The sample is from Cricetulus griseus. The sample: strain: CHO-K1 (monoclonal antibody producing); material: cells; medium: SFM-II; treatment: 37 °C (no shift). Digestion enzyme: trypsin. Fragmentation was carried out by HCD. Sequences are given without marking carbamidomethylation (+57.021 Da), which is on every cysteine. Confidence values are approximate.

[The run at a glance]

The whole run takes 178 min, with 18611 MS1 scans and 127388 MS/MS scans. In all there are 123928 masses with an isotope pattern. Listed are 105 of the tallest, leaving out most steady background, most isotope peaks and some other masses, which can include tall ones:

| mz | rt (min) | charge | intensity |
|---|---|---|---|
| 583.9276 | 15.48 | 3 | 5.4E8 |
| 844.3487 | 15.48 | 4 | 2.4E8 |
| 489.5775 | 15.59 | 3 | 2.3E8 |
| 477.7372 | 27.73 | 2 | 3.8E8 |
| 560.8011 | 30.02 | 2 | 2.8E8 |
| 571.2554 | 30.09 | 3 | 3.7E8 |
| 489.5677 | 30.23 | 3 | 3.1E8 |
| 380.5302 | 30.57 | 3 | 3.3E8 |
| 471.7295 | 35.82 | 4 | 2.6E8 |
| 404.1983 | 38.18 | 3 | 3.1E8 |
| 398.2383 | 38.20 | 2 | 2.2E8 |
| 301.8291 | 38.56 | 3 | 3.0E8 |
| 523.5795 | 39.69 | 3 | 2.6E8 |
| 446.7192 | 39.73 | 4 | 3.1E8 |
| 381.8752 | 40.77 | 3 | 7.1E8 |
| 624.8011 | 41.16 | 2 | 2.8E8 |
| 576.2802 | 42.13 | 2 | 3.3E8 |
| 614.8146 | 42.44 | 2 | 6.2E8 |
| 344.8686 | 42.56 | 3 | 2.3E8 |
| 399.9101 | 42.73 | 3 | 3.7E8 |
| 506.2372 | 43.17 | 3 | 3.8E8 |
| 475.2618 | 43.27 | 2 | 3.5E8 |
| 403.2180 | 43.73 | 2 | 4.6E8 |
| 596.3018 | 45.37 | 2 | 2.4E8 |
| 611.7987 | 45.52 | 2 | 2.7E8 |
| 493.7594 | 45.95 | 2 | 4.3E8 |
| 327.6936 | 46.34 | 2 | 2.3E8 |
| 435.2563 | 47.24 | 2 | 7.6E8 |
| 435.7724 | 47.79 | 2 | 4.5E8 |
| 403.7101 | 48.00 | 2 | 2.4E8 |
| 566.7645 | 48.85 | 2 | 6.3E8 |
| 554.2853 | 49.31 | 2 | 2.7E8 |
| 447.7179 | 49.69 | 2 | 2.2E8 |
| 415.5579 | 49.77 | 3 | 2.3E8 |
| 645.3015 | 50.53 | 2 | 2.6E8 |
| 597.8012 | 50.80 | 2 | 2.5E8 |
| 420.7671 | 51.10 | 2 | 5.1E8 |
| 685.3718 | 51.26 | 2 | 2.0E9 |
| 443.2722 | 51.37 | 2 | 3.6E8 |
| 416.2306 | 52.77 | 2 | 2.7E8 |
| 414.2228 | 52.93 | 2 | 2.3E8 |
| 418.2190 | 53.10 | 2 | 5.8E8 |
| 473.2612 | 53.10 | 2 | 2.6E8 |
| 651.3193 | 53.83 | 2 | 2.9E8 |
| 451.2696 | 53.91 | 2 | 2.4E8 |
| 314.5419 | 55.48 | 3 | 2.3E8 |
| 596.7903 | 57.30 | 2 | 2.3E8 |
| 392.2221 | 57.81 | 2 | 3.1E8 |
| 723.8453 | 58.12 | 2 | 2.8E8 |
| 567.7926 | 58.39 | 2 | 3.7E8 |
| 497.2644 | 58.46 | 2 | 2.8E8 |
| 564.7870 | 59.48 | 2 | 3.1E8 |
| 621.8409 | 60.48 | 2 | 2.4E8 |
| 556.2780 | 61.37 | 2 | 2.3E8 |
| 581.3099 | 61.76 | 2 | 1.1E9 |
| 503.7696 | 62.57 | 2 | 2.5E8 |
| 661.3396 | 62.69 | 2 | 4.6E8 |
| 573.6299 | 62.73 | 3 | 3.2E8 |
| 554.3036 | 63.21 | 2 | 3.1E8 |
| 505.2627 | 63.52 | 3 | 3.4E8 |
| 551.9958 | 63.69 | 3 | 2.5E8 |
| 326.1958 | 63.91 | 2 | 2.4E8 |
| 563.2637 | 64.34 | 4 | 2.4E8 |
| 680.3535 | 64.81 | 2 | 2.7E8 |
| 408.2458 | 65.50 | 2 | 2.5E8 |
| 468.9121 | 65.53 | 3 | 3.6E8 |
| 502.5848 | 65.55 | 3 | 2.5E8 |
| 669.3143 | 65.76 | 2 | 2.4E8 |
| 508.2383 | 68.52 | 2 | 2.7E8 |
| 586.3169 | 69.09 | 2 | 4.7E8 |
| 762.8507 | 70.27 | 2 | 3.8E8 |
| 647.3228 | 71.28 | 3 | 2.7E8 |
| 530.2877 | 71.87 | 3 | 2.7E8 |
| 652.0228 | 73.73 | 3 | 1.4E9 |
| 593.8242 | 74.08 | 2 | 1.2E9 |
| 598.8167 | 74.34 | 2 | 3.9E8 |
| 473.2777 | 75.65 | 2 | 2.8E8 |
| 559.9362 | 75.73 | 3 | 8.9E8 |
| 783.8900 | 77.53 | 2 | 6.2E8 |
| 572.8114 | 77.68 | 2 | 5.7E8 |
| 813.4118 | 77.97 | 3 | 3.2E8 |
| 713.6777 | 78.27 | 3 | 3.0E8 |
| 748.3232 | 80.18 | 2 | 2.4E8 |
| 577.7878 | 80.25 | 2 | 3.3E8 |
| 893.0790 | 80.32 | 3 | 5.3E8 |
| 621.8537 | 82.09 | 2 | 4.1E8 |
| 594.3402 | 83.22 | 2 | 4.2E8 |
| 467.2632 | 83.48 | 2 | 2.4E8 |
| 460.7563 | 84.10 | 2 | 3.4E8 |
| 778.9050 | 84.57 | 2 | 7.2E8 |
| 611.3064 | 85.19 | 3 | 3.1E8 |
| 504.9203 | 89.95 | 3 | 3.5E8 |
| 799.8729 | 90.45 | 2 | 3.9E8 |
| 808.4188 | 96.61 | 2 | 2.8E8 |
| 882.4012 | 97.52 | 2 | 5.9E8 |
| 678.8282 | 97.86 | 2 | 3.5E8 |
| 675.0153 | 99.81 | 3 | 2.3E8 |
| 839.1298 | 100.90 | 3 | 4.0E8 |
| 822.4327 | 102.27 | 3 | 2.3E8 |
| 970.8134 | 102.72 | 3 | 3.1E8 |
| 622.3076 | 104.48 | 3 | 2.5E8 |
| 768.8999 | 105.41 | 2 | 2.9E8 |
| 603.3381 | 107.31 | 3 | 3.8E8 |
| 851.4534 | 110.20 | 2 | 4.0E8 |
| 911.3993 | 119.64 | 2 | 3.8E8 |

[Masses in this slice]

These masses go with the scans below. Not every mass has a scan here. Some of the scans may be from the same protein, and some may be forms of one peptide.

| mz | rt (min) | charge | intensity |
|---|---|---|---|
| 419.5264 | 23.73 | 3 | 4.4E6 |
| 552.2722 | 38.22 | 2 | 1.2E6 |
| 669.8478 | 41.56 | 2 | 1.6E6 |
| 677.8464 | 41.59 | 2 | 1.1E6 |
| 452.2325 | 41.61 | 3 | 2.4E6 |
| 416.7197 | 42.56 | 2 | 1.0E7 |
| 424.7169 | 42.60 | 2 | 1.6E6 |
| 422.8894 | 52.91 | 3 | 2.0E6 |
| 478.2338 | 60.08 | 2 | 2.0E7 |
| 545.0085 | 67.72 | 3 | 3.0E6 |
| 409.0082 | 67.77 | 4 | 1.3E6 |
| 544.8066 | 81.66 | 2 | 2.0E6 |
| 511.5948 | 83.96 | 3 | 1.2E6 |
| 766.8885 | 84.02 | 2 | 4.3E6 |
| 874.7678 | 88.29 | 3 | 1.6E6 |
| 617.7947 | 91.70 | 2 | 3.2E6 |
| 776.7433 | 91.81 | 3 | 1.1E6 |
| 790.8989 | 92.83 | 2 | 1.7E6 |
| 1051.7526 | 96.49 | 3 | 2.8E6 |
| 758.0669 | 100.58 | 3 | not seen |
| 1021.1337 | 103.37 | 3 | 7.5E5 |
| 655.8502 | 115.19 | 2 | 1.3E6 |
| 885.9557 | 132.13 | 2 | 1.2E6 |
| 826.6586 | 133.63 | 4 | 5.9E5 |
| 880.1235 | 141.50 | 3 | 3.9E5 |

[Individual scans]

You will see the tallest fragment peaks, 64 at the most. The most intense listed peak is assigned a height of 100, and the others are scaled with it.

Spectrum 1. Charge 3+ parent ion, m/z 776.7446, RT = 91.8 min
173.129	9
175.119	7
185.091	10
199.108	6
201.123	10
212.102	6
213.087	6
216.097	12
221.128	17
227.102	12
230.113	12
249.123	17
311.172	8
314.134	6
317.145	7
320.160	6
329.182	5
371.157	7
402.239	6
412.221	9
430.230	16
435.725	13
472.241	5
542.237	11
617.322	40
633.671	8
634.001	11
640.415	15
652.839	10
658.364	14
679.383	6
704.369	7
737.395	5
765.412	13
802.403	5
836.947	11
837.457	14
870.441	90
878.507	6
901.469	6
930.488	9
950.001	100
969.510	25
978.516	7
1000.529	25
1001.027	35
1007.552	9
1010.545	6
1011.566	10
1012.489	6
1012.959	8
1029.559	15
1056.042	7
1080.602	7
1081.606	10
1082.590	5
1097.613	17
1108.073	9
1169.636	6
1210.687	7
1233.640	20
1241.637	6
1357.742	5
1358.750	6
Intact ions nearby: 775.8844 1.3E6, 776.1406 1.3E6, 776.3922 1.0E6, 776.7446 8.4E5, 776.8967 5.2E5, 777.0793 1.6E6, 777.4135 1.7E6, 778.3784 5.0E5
Leading candidate: LSQTPESLDFLKVPDQGAAGVR (confidence 99%)
Protein: Unconventional myosin-Ie isoform X2 (Myo1e, A0A9J7GXG6)
Interpreted peaks: 173.129 a2+ | 175.119 y1+ | 185.091 internal PD-CO | 199.108 internal TP | 201.123 b2+ | 212.102 internal QT-H2O | 213.087 internal PD | 216.097 internal SQ | 227.102 internal PE | 230.113 internal QT | 311.172 b3-H2O+ | 314.134 internal PES | 317.145 internal SQT | 329.182 b3+ | 412.221 b4-H2O+ | 430.230 b4+ | 435.725 y9++ | 658.364 y7+ | 679.383 y13++ | 836.947 y16++ | 870.441 y9+ | 901.469 y17++ | 950.001 y18++ | 969.510 y10+ | 1000.529 y19++ | 1001.027 y19++ 13C | 1056.042 y20-NH3++ | 1097.613 y11+ | 1108.073 y21++ | 1210.687 y12+
Likely interfering peptide: TFAPEEISAM[Oxidation]VLTK/2 at m/z 776.90, with 249.123 b2+ | 320.160 b3+ | 765.412 y7+ | 878.507 y8+ | 1233.640 y11+

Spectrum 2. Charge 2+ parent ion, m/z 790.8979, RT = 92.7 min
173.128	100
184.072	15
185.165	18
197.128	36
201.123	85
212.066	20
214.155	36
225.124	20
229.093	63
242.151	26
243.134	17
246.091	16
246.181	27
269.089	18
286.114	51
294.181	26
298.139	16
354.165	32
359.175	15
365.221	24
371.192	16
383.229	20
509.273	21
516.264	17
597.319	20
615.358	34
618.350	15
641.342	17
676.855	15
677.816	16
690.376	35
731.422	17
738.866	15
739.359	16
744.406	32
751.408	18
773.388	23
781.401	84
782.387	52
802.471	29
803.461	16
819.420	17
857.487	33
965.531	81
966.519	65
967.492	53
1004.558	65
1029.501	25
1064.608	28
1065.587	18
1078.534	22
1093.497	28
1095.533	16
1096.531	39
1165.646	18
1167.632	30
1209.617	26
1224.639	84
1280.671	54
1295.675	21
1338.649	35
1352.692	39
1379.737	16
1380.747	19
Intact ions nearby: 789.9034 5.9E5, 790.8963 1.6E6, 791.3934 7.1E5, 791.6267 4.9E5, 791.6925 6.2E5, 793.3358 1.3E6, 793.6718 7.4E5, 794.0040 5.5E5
Leading candidate: NNGAGYFLEHLAFK (confidence 99%)
Protein: Cytochrome b-c1 complex subunit 1, mitochondrial (LOC100766805, A0A8C2QNC2)
Interpreted peaks: 212.066 b2-NH3+ | 229.093 b2+ | 269.089 b3-NH3+ | 286.114 b3+ | 294.181 y2+ | 365.221 y3+ | 615.358 y5+ | 676.855 y12++ | 744.406 y6+ | 782.387 precursor-NH3++ | 857.487 y7+ | 1004.558 y8+ | 1167.632 y9+ | 1224.639 y10+ | 1295.675 y11+ | 1352.692 y12+

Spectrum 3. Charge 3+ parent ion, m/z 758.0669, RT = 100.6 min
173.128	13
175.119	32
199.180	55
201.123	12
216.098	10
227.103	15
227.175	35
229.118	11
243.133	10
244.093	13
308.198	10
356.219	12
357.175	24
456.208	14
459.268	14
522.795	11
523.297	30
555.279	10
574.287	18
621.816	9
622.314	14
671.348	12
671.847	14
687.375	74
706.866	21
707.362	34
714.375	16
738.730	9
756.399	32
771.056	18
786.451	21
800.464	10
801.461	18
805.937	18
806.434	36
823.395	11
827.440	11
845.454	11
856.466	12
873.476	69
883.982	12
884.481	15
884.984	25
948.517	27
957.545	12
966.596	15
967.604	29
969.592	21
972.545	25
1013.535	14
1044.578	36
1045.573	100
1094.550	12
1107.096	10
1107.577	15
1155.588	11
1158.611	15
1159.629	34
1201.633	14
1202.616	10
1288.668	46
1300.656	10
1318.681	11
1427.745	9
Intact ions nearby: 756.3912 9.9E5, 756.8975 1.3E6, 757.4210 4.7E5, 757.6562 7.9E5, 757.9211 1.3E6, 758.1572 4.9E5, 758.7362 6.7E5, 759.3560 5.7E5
Leading candidate: FAQALQSVPETQVSVLDNGLR (confidence 90%)
Protein: Cytochrome b-c1 complex subunit 1, mitochondrial (LOC100766805, A0A8C2QNC2)
Interpreted peaks: 175.119 y1+ | 456.208 internal PETQ | 459.268 y4+ | 555.279 internal PETQV | 574.287 y5+ | 687.375 y6+ | 714.375 y13++ | 786.451 y7+ | 827.440 b8-H2O+ | 845.454 b8+ | 873.476 y8+ | 972.545 y9+ | 1201.633 y11+ | 1300.656 b12+ | 1427.745 y13+

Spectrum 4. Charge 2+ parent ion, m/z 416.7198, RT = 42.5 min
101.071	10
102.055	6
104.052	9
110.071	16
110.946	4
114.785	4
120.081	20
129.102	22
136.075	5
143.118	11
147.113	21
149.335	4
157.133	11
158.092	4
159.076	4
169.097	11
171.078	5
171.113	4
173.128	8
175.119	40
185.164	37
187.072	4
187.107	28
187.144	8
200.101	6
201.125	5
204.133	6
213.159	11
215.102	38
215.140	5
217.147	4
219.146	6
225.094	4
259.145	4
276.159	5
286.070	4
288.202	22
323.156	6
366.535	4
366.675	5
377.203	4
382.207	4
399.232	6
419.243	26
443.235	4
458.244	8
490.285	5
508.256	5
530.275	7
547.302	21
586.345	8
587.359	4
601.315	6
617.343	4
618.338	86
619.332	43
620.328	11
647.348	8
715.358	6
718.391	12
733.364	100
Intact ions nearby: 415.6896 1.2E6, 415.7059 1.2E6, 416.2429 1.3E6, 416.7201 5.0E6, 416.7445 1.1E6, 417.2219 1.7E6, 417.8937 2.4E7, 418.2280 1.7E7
Leading candidate: VDAQMLR (confidence 99%)
Protein: Cytochrome b-c1 complex subunit 1, mitochondrial (LOC100766805, A0A8C2QNC2)
Interpreted peaks: 101.071 Imm-Q | 104.052 Imm-M | 158.092 y1-NH3+ | 159.076 internal DA-CO | 175.119 y1+ | 187.072 internal DA | 187.107 a2+ | 200.101 internal AQ | 215.102 b2+ | 288.202 y2+ | 419.243 y3+ | 530.275 y4-NH3+ | 547.302 y4+ | 601.315 y5-NH3+ | 618.338 y5+ | 715.358 y6-H2O+ | 733.364 y6+

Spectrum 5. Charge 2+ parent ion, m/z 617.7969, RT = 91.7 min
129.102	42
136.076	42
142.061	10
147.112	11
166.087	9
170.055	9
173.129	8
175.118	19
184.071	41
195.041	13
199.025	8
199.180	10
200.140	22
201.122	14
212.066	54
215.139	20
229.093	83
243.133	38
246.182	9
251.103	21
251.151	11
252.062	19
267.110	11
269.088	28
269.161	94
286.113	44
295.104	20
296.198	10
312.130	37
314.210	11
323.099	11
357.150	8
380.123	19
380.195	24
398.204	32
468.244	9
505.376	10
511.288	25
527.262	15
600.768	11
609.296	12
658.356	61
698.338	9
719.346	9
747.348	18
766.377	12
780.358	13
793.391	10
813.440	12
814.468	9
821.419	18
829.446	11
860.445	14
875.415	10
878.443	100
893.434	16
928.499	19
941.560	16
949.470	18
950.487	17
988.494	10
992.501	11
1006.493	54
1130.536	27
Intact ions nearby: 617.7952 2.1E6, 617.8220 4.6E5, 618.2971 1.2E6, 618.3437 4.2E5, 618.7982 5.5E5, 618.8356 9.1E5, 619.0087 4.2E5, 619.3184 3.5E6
Compared with scan 2, the neutral mass is about 346.20 Da lighter. Recurring here: scan 2's b2+ and b3+. Shifted by that mass: scan 2's y5+ to 269.161 (y2+ here), y6+ to 398.204 (y3+ here), y7+ to 511.288 (y4+ here), y8+ to 658.356 (y5+ here), y9+ to 821.419 (y6+ here).
Leading candidate: NNGAGYFLEHL (confidence 99%)
Protein: Cytochrome b-c1 complex subunit 1, mitochondrial (LOC100766805, A0A8C2QNC2)
Interpreted peaks: 136.076 Imm-Y | 212.066 b2-NH3+ | 215.139 internal LE-CO | 229.093 b2+ | 243.133 internal LE | 251.151 y2-H2O+ | 267.110 internal EH | 269.088 b3-NH3+ | 269.161 y2+ | 286.113 b3+ | 357.150 b4+ | 380.195 y3-H2O+ | 398.204 y3+ | 511.288 y4+ | 527.262 internal FLEH | 658.356 y5+ | 821.419 y6+ | 860.445 y7-H2O+ | 878.443 y7+ | 949.470 y8+ | 988.494 y9-H2O+ | 1006.493 y9+

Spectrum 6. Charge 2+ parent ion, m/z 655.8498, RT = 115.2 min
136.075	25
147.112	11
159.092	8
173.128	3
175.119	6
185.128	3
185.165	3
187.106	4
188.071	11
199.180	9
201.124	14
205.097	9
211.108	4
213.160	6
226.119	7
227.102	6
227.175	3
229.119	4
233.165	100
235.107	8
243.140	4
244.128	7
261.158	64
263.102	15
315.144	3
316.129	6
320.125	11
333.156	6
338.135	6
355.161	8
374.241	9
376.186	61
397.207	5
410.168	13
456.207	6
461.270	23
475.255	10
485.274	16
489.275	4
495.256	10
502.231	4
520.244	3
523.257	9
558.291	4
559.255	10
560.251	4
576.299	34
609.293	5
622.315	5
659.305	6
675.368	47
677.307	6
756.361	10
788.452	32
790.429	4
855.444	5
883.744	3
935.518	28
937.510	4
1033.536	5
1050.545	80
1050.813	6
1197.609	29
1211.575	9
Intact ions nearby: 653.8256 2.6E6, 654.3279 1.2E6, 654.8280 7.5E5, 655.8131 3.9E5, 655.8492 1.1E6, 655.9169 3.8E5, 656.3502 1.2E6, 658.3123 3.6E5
Leading candidate: IFDFLVDSINK (confidence 99%)
Protein: Unconventional myosin-Ie isoform X2 (Myo1e, A0A9J7GXG6)
Interpreted peaks: 147.112 y1+ | 173.128 internal SI-CO | 185.165 internal LV-CO | 201.124 internal SI | 213.160 internal LV | 233.165 a2+ | 235.107 internal FD-CO | 244.128 y2-NH3+ | 261.158 b2+ | 263.102 internal FD | 374.241 y3+ | 376.186 b3+ | 410.168 internal FDF | 461.270 y4+ | 475.255 internal DFLV | 495.256 a4+ | 523.257 b4+ | 558.291 y5-H2O+ | 576.299 y5+ | 675.368 y6+ | 788.452 y7+ | 935.518 y8+ | 1033.536 y9-NH3+ | 1050.545 b9+ | 1197.609 y10+

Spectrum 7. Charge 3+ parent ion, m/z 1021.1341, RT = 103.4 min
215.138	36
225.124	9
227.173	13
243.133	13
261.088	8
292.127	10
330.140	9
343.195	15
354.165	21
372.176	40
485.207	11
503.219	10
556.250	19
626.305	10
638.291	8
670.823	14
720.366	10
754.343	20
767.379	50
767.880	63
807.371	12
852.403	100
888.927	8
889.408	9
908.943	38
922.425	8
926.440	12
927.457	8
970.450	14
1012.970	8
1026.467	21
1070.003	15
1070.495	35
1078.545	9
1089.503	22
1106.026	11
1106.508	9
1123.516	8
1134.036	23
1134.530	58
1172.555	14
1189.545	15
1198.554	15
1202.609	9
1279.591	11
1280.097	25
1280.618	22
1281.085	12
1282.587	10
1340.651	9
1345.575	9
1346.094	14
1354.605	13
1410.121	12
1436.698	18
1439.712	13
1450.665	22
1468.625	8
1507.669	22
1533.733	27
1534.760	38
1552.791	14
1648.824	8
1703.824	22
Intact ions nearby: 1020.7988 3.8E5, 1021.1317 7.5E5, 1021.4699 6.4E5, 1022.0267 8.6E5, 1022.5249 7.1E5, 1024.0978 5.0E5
Leading candidate: EIEMYQGAAQ[Deamidated]YENPPHIYALADSMYR (confidence 40%) or EIEMYQGAAQYENPPHIYALADSMYR selected as M+1 (confidence 35%) or EIEMYQ[Deamidated]GAAQYENPPHIYALADSMYR (confidence 10%)
Protein: Unconventional myosin-Ie isoform X2 (Myo1e, A0A9J7GXG6)
Interpreted peaks under the best match: 215.138 a2+ | 225.124 b2-H2O+ | 243.133 b2+ | 261.088 internal EM | 292.127 internal YQ | 354.165 b3-H2O+ | 372.176 b3+ | 485.207 b4-H2O+ | 503.219 b4+ | 556.250 y4+ | 767.379 y13++ | 767.880 y13++ 13C | 888.927 y15++ | 926.440 y8+ | 970.450 y16++ | 1026.467 y17-NH3++ | 1070.495 y18++ | 1089.503 y9+ | 1106.026 y19++ | 1134.530 y20++ | 1189.545 y21-H2O++ | 1198.554 y21++ | 1202.609 y10+ | 1280.097 y22++ | 1410.121 y24++ | 1436.698 y12+ | 1533.733 y13+

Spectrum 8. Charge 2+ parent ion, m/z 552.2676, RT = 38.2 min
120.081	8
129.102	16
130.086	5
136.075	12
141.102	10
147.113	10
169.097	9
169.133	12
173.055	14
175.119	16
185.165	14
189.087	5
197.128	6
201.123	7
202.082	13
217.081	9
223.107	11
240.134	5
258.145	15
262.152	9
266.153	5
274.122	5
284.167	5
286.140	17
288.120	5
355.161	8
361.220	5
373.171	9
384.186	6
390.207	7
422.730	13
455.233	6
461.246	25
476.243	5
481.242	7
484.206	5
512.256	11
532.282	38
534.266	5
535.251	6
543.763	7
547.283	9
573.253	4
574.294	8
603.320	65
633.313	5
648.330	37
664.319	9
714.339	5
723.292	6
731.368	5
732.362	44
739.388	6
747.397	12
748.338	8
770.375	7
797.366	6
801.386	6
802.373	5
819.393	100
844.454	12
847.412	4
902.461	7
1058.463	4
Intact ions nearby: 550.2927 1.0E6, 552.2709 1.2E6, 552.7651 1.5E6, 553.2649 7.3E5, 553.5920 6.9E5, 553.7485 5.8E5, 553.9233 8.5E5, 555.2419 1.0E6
Leading candidate: GDSPVTADVSR (confidence 99%)
Protein: Stromal interaction molecule 2 (A0A8C2LYR8)
Interpreted peaks: 173.055 b2+ | 175.119 y1+ | 262.152 y2+ | 361.220 y3+ | 422.730 y8++ | 476.243 y4+ | 543.763 precursor-NH3++ | 547.283 y5+ | 648.330 y6+ | 747.397 y7+ | 844.454 y8+

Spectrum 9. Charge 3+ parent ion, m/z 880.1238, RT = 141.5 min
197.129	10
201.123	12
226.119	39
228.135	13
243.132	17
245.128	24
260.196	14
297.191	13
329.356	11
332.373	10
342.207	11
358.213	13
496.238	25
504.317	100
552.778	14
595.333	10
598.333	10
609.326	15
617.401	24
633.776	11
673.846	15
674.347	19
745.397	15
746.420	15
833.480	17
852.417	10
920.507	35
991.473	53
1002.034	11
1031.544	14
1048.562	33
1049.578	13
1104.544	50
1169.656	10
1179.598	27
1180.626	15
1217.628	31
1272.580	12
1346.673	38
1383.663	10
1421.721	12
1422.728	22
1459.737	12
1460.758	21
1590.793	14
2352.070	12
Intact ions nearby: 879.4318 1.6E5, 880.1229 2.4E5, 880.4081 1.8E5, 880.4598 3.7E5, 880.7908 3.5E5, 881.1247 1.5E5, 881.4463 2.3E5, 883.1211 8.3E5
Leading candidate: NRDVLFMDLIELMQSSELPFIK (confidence 99%)
Protein: Unconventional myosin-Ie isoform X2 (Myo1e, A0A9J7GXG6)
Interpreted peaks: 243.132 b4++ | 245.128 internal PF | 260.196 y2+ | 358.213 internal LPF | 496.238 b8++ | 504.317 y4+ | 552.778 b9++ | 598.333 b5+ | 609.326 b10++ | 617.401 y5+ | 673.846 b11++ | 674.347 b11++ 13C | 745.397 b6+ | 833.480 y7+ | 920.507 y8+ | 991.473 b8+ | 1031.544 y9-NH3+ | 1048.562 y9+ | 1104.544 b9+ | 1179.598 y10+ | 1217.628 b10+ | 1346.673 b11+ | 1421.721 y12+ | 1459.737 b12+ | 1590.793 b13+

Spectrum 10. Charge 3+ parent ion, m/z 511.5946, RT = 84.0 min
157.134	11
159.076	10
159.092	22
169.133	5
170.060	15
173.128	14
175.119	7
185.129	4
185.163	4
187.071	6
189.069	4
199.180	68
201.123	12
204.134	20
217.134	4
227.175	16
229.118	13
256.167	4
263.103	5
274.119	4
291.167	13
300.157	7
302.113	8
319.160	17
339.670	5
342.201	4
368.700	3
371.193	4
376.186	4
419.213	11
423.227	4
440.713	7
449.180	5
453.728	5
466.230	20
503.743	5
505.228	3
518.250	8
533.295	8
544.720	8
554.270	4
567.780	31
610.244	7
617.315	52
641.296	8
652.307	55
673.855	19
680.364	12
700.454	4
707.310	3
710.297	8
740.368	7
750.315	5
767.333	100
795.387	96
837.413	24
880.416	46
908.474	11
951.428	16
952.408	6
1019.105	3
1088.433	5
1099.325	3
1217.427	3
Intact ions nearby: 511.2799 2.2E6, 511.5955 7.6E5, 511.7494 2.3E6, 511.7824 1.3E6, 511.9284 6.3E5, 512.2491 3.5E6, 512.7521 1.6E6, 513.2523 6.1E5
Leading candidate: DAIVVELDREMSR (confidence 99%)
Protein: Coatomer subunit epsilon (COPE, Q60445)
Interpreted peaks: 159.076 a2+ | 175.119 y1+ | 187.071 b2+ | 300.157 b3+ | 339.670 y5++ | 453.728 y7++ | 518.250 y8++ | 567.780 y9++ | 617.315 y10++ | 673.855 y11++
Likely interfering peptide: LIDFLESGK/2 at m/z 511.28, with 204.134 y2+ | 227.175 b2+ | 291.167 y3+ | 342.201 b3+ | 533.295 y5+ | 680.364 y6+ | 795.387 y7+ | 908.474 y8+

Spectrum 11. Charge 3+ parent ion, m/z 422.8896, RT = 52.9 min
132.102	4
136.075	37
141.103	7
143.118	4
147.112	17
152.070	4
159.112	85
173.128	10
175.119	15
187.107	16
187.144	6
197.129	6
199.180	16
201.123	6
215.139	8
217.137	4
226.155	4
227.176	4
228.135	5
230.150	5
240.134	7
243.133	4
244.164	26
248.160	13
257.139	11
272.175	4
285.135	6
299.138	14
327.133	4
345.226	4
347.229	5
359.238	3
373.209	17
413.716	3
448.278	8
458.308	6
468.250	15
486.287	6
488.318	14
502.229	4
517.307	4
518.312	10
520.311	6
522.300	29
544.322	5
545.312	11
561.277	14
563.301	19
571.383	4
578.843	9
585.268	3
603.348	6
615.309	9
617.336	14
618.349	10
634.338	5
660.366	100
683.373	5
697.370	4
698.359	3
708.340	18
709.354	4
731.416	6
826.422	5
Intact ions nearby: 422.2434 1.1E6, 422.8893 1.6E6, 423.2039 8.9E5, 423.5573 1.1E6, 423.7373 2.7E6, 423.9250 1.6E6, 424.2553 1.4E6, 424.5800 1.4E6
Leading candidate: EKIDFADTVTK (confidence 90%)
Protein: Unconventional myosin-Ie isoform X2 (Myo1e, A0A9J7GXG6)
Interpreted peaks: 147.112 y1+ | 230.150 a2+ | 240.134 b2-H2O+ | 248.160 y2+ | 347.229 y3+ | 448.278 y4+ | 468.250 b4-H2O+ | 563.301 y5+ | 615.309 b5-H2O+ | 634.338 y6+

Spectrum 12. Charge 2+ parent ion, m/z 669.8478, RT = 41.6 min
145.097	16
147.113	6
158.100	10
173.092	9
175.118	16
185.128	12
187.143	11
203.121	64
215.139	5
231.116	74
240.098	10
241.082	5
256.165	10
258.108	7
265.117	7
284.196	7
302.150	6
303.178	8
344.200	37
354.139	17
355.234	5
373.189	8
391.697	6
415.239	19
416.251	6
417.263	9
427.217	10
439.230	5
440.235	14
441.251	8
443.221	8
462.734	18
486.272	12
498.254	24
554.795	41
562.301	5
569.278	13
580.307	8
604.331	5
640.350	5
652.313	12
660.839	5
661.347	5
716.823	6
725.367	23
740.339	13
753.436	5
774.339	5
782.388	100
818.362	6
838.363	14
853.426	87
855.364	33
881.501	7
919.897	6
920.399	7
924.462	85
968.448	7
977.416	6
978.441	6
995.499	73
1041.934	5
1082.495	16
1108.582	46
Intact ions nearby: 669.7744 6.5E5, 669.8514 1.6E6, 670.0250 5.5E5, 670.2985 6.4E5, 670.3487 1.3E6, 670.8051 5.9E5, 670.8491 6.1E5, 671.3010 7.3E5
Leading candidate: MVLAAAGGVEHQR (confidence 99%)
Protein: Cytochrome b-c1 complex subunit 1, mitochondrial (LOC100766805, A0A8C2QNC2)
Interpreted peaks: 175.118 y1+ | 185.128 internal LA | 203.121 a2+ | 231.116 b2+ | 256.165 internal LAA | 284.196 internal VLA | 303.178 y2+ | 344.200 b3+ | 355.234 internal VLAA | 391.697 y7++ | 415.239 b4+ | 427.217 y8++ | 440.235 y3+ | 462.734 y9++ | 486.272 b5+ | 498.254 y10++ | 554.795 y11++ | 569.278 y4+ | 604.331 y12++ | 660.839 precursor-H2O++ | 661.347 precursor-H2O++ 13C | 725.367 y6+ | 782.388 y7+ | 853.426 y8+ | 924.462 y9+ | 995.499 y10+ | 1108.582 y11+

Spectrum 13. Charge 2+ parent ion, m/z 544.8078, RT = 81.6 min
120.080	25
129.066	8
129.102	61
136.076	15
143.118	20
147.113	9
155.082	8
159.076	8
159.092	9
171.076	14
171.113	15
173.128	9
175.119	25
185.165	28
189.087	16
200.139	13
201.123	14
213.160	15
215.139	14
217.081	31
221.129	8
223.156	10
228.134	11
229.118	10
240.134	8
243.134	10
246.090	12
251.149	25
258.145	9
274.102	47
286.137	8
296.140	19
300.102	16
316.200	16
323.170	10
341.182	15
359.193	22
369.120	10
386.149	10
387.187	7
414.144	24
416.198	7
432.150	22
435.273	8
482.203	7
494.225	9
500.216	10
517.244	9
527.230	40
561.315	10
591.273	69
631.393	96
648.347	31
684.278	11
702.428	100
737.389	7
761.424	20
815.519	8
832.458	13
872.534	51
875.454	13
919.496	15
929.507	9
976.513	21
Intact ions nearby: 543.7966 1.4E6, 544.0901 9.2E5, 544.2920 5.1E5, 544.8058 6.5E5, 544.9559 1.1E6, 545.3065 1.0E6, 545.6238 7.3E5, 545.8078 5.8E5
Leading candidate: TDGIAPVFIR (confidence 99%)
Protein: Malonate--CoA ligase ACSF3, mitochondrial (Acsf3, G3GRS3)
Interpreted peaks: 120.080 Imm-F | 175.119 y1+ | 189.087 a2+ | 217.081 b2+ | 274.102 b3+ | 286.137 internal DGI | 316.200 y5++ | 359.193 a4+ | 387.187 b4+ | 435.273 y3+ | 631.393 y5+ | 702.428 y6+ | 815.519 y7+ | 872.534 y8+

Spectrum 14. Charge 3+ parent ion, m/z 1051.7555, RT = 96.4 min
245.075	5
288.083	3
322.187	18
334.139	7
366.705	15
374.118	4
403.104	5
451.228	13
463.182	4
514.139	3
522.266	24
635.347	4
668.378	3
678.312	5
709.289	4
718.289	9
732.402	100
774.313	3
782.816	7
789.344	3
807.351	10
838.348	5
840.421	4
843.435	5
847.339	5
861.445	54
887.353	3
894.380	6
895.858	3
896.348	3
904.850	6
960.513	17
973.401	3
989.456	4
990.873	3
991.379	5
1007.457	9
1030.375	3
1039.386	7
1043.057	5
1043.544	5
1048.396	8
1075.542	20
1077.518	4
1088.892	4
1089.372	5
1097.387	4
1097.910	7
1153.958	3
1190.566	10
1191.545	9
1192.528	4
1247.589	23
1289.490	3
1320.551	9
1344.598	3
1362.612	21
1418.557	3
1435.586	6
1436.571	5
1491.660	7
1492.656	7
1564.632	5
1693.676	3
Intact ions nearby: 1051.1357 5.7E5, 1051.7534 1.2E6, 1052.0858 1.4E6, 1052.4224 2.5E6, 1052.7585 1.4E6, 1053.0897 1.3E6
Leading candidate: not identified

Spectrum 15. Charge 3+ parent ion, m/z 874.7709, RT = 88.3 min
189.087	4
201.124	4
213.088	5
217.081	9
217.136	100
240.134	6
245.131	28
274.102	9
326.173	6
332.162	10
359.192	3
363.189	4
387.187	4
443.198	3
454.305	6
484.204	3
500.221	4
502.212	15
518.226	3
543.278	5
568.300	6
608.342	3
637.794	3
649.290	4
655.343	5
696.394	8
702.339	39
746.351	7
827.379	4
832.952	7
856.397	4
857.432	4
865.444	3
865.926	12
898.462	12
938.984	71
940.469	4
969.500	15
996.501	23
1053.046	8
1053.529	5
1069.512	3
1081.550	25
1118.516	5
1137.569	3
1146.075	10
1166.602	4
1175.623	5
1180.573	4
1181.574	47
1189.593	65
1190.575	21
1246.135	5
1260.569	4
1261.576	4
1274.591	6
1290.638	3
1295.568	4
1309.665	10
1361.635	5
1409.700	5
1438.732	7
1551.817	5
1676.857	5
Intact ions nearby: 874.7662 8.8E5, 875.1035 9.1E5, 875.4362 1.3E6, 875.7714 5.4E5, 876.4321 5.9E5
Leading candidate: MISEGLDPDLLEKPDAPVPNGASEK (confidence 99%)
Protein: WASH complex subunit 3 (Washc3, A0A8C2MJ83)
Interpreted peaks: 189.087 internal SE-CO | 201.124 internal IS | 213.088 internal DP | 217.081 internal SE | 217.136 a2+ | 245.131 b2+ | 274.102 internal SEG | 326.173 internal LDP | 332.162 b3+ | 363.189 y3+ | 387.187 internal ISEG | 443.198 b4-H2O+ | 500.221 b5-H2O+ | 518.226 b5+ | 568.300 internal PDLLE | 655.343 y13++ | 696.394 internal PDLLEK | 702.339 y7+ | 746.351 b7+ | 832.952 y16++ | 898.462 y9+ | 938.984 y18++ | 969.500 y10+ | 996.501 y19++ | 1053.046 y20++ | 1081.550 y21++ | 1137.569 y22-NH3++ | 1146.075 y22++ | 1180.573 y23-H2O++ | 1181.574 y12+ | 1189.593 y23++ | 1246.135 y24++ | 1309.665 y13+ | 1438.732 y14+ | 1551.817 y15+

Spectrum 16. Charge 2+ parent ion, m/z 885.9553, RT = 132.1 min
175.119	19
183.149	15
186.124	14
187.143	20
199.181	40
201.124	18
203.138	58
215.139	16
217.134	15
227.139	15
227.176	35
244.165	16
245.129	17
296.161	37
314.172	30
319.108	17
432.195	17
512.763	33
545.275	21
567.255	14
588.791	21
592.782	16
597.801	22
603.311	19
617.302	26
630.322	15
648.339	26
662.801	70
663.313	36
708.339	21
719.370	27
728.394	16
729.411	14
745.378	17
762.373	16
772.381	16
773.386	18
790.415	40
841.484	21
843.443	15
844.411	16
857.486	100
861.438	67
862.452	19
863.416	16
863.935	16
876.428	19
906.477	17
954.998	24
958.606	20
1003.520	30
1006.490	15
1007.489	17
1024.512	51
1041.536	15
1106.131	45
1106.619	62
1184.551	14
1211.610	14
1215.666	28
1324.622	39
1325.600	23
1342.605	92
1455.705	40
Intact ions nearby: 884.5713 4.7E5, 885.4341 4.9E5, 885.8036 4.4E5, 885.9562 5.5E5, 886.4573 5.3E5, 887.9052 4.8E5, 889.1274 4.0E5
Leading candidate: VGLTNYAAAYCTGLLLA (confidence 99%)
Protein: Large ribosomal subunit protein uL18 (Rpl5, A0A3L7HAC5)
Interpreted peaks: 203.138 y2+ | 319.108 internal CTG | 432.195 internal CTGL | 630.322 b6-H2O+ | 648.339 b6+ | 719.370 b7+ | 729.411 y7-H2O+ | 773.386 b8-NH3+ | 790.415 b8+ | 843.443 b9-H2O+ | 844.411 b9-NH3+ | 861.438 b9+ | 1006.490 b10-H2O+ | 1007.489 b10-NH3+ | 1024.512 b10+ | 1184.551 b11+ | 1324.622 b13-H2O+ | 1325.600 b13-NH3+ | 1342.605 b13+ | 1455.705 b14+

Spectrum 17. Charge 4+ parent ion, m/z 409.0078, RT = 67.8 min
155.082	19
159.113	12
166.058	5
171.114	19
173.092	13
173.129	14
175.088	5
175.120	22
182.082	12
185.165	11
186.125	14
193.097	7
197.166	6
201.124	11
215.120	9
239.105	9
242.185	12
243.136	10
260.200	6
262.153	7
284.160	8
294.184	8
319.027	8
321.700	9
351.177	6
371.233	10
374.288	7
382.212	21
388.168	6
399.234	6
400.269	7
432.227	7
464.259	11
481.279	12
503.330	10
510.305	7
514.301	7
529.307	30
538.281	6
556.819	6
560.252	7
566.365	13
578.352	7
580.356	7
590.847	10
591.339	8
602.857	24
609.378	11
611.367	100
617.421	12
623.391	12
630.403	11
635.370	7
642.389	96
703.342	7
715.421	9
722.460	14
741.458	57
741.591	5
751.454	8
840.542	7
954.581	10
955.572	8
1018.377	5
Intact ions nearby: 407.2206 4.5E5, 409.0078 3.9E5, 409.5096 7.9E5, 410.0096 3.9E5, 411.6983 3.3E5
Leading candidate: GLLKPGLNVVLERPK (confidence 99%)
Protein: EBNA1 binding protein 2 (Ebna1bp2, G3HFH8)
Interpreted peaks: 155.082 internal PG | 171.114 b2+ | 242.185 internal LK | 243.136 internal LE | 321.700 y5++ | 371.233 y6++ | 399.234 internal LER | 400.269 y3+ | 481.279 internal PGLNV | 529.307 y4+ | 566.365 b6+ | 602.857 y11-NH3++ | 611.367 y11++ | 642.389 y5+ | 741.458 y6+ | 840.542 y7+ | 954.581 y8+

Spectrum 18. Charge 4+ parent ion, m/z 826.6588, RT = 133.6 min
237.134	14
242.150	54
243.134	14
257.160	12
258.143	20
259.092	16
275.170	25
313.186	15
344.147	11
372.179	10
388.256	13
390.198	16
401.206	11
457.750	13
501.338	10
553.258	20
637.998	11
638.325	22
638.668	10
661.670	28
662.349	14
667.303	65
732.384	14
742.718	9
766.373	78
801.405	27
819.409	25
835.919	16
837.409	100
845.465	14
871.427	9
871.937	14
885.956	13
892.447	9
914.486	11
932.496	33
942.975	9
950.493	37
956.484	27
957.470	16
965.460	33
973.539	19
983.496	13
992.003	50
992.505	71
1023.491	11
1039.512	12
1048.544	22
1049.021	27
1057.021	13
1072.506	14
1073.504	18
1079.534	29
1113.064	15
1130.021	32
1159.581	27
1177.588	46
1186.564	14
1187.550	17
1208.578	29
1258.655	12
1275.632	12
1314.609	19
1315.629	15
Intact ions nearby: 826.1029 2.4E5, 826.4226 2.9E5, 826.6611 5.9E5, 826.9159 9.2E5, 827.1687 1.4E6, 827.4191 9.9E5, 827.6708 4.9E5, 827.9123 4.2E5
Leading candidate: VHPPGIMSILDDVCATMHAVGEGADQTLLQK (confidence 99%)
Protein: Unconventional myosin-Ie isoform X2 (Myo1e, A0A9J7GXG6)
Interpreted peaks: 237.134 b2+ | 257.160 y2-H2O+ | 258.143 y2-NH3+ | 275.170 y2+ | 344.147 internal LDD | 388.256 y3+ | 401.206 b8-H2O++ | 457.750 b9-H2O++ | 501.338 y4+ | 638.325 b12++ | 732.384 b7+ | 801.405 b8-H2O+ | 819.409 b8+ | 845.465 y7+ | 914.486 b9-H2O+ | 932.496 b9+ | 965.460 y18++ | 973.539 y9+ | 1023.491 b19++ | 1072.506 y20++ | 1130.021 y21++ | 1159.581 y11+ | 1186.564 y22++ | 1258.655 y12+ | 1275.632 b12+

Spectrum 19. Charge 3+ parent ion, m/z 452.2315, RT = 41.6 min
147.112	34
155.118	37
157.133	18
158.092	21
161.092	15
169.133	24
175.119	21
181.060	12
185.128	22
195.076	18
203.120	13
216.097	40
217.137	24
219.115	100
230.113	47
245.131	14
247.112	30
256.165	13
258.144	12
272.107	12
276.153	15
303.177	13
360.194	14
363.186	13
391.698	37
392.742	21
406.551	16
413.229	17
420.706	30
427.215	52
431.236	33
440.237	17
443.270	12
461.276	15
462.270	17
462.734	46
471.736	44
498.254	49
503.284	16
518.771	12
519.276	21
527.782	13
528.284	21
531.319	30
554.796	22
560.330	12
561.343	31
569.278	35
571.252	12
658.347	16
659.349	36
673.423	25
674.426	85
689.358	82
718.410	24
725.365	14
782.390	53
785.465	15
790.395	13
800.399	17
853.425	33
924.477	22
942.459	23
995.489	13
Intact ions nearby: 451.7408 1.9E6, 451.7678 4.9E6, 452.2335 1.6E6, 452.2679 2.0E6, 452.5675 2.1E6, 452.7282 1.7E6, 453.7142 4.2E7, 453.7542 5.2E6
Against scan 12, this peptide measures about 15.99 Da heavier. Shared peaks include scan 12's y7+, y7++, y8+, y8++, y9++, y10+, y10++ and y11++. Shifted by that mass: that scan's b2+ to 247.112, b3+ to 360.194, b4+ to 431.236.
Leading candidate: M[Oxidation]VLAAAGGVEHQR (confidence 99%)
Protein: Cytochrome b-c1 complex subunit 1, mitochondrial (LOC100766805, A0A8C2QNC2)
Interpreted peaks: 158.092 y1-NH3+ | 175.119 y1+ | 219.115 a2+ | 247.112 b2+ | 256.165 internal LAA | 303.177 y2+ | 360.194 b3+ | 363.186 y6++ | 391.698 y7++ | 427.215 y8++ | 431.236 b4+ | 440.237 y3+ | 462.734 y9++ | 498.254 y10++ | 554.796 y11++ | 569.278 y4+ | 725.365 y6+ | 782.390 y7+ | 853.425 y8+ | 995.489 y10+

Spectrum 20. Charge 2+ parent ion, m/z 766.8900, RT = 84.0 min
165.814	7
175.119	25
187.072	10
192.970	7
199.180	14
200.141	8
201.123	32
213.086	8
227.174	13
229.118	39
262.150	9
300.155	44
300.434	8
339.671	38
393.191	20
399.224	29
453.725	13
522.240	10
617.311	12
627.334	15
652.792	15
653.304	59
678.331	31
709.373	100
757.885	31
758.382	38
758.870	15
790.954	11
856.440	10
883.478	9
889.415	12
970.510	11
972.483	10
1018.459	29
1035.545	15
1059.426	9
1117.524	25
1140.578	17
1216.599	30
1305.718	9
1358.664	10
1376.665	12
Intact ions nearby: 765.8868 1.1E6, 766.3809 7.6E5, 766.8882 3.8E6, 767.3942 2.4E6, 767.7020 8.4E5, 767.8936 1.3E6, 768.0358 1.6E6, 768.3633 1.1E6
The same neutral mass as scan 10, in a different charge state and at about the same time. Recurring here: scan 10's b2+, b3+, y1+, y7++ and y10++.
Leading candidate: DAIVVELDREMSR (confidence 99%)
Protein: Coatomer subunit epsilon (COPE, Q60445)
Interpreted peaks: 175.119 y1+ | 187.072 b2+ | 201.123 internal VE-CO | 229.118 internal VE | 262.150 y2+ | 300.155 b3+ | 393.191 y3+ | 399.224 b4+ | 453.725 y7++ | 522.240 y4+ | 617.311 y10++ | 627.334 b6+ | 678.331 y5+ | 709.373 y12++ | 757.885 precursor-H2O++ | 758.382 precursor-NH3++ | 889.415 y7-NH3+ | 1018.459 y8-NH3+ | 1117.524 y9-NH3+ | 1140.578 b10+ | 1216.599 y10-NH3+ | 1358.664 b12+

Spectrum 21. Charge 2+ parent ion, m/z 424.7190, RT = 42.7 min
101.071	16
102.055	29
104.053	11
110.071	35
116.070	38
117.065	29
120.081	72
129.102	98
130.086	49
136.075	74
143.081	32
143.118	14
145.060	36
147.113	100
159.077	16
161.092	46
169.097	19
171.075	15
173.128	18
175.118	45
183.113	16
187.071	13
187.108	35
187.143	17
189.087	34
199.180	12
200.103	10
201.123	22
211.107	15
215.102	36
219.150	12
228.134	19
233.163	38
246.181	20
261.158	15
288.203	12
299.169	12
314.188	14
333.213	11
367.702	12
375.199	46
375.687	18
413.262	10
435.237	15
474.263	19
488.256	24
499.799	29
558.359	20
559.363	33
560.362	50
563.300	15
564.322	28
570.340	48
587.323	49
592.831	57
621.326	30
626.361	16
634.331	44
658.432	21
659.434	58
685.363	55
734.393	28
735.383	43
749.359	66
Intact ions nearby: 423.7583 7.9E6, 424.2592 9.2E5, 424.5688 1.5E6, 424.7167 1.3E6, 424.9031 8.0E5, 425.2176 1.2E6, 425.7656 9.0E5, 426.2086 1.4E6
Against scan 4, the neutral mass is about 16.00 Da heavier. The peaks in common include scan 4's b2+, y1+ and y2+. Shifted by that mass: that scan's y3+ to 435.237, y4+ to 563.300, y5+ to 634.331, y6+ to 749.359.
Leading candidate: VDAQM[Oxidation]LR (confidence 90%)
Protein: Cytochrome b-c1 complex subunit 1, mitochondrial (LOC100766805, A0A8C2QNC2)
Interpreted peaks: 101.071 Imm-Q | 104.053 Imm-M | 175.118 y1+ | 187.108 a2+ | 215.102 b2+ | 288.203 y2+ | 435.237 y3+ | 563.300 y4+ | 634.331 y5+ | 685.363 y6-CH4SO+ | 749.359 y6+

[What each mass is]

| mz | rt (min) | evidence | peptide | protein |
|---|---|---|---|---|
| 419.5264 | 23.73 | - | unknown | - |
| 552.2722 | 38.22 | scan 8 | GDSPVTADVSR | Stromal interaction molecule 2 (A0A8C2LYR8) |
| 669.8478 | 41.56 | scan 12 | MVLAAAGGVEHQR | Cytochrome b-c1 complex subunit 1, mitochondrial (A0A8C2QNC2) |
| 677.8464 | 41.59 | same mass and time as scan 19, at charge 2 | M[Oxidation]VLAAAGGVEHQR | Cytochrome b-c1 complex subunit 1, mitochondrial (A0A8C2QNC2) |
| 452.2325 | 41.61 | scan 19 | M[Oxidation]VLAAAGGVEHQR | Cytochrome b-c1 complex subunit 1, mitochondrial (A0A8C2QNC2) |
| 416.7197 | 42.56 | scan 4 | VDAQMLR | Cytochrome b-c1 complex subunit 1, mitochondrial (A0A8C2QNC2) |
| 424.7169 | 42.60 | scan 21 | VDAQM[Oxidation]LR | Cytochrome b-c1 complex subunit 1, mitochondrial (A0A8C2QNC2) |
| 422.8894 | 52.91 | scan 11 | EKIDFADTVTK | Myo1e |
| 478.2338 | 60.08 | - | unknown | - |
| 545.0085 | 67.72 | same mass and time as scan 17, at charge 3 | GLLKPGLNVVLERPK | Ebna1bp2 |
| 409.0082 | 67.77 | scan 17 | GLLKPGLNVVLERPK | Ebna1bp2 |
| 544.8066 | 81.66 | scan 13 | TDGIAPVFIR | Acsf3 |
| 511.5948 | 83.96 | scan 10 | DAIVVELDREMSR | COPE |
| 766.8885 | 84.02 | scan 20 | DAIVVELDREMSR | COPE |
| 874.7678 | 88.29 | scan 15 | MISEGLDPDLLEKPDAPVPNGASEK | Washc3 |
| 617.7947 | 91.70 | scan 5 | NNGAGYFLEHL | Cytochrome b-c1 complex subunit 1, mitochondrial (A0A8C2QNC2) |
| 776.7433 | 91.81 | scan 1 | LSQTPESLDFLKVPDQGAAGVR | Myo1e |
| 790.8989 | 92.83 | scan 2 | NNGAGYFLEHLAFK | Cytochrome b-c1 complex subunit 1, mitochondrial (A0A8C2QNC2) |
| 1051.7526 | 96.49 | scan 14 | unknown | - |
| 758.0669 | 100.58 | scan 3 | FAQALQSVPETQVSVLDNGLR | Cytochrome b-c1 complex subunit 1, mitochondrial (A0A8C2QNC2) |
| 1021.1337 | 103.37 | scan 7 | EIEMYQGAAQ[Deamidated]YENPPHIYALADSMYR (modification uncertain) | Myo1e |
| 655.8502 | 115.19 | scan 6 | IFDFLVDSINK | Myo1e |
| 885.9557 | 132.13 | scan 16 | VGLTNYAAAYCTGLLLA | Rpl5 |
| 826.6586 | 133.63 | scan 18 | VHPPGIMSILDDVCATMHAVGEGADQTLLQK | Myo1e |
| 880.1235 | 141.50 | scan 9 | NRDVLFMDLIELMQSSELPFIK | Myo1e |

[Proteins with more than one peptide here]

- Scans 1, 6, 7, 9, 11 and 18: 6 peptides of Unconventional myosin-Ie isoform X2 (Myo1e, A0A9J7GXG6). These scans cover residues 80-105, 371-381, 462-492, 530-551, 770-780 and 1015-1036 of its 1115 residues.
- Scans 2, 3, 4, 5, 12, 19 and 21: 5 peptides of Cytochrome b-c1 complex subunit 1, mitochondrial (LOC100766805, A0A8C2QNC2). These scans cover residues 38-58, 86-99, 229-241 and 436-442 of its 480 residues.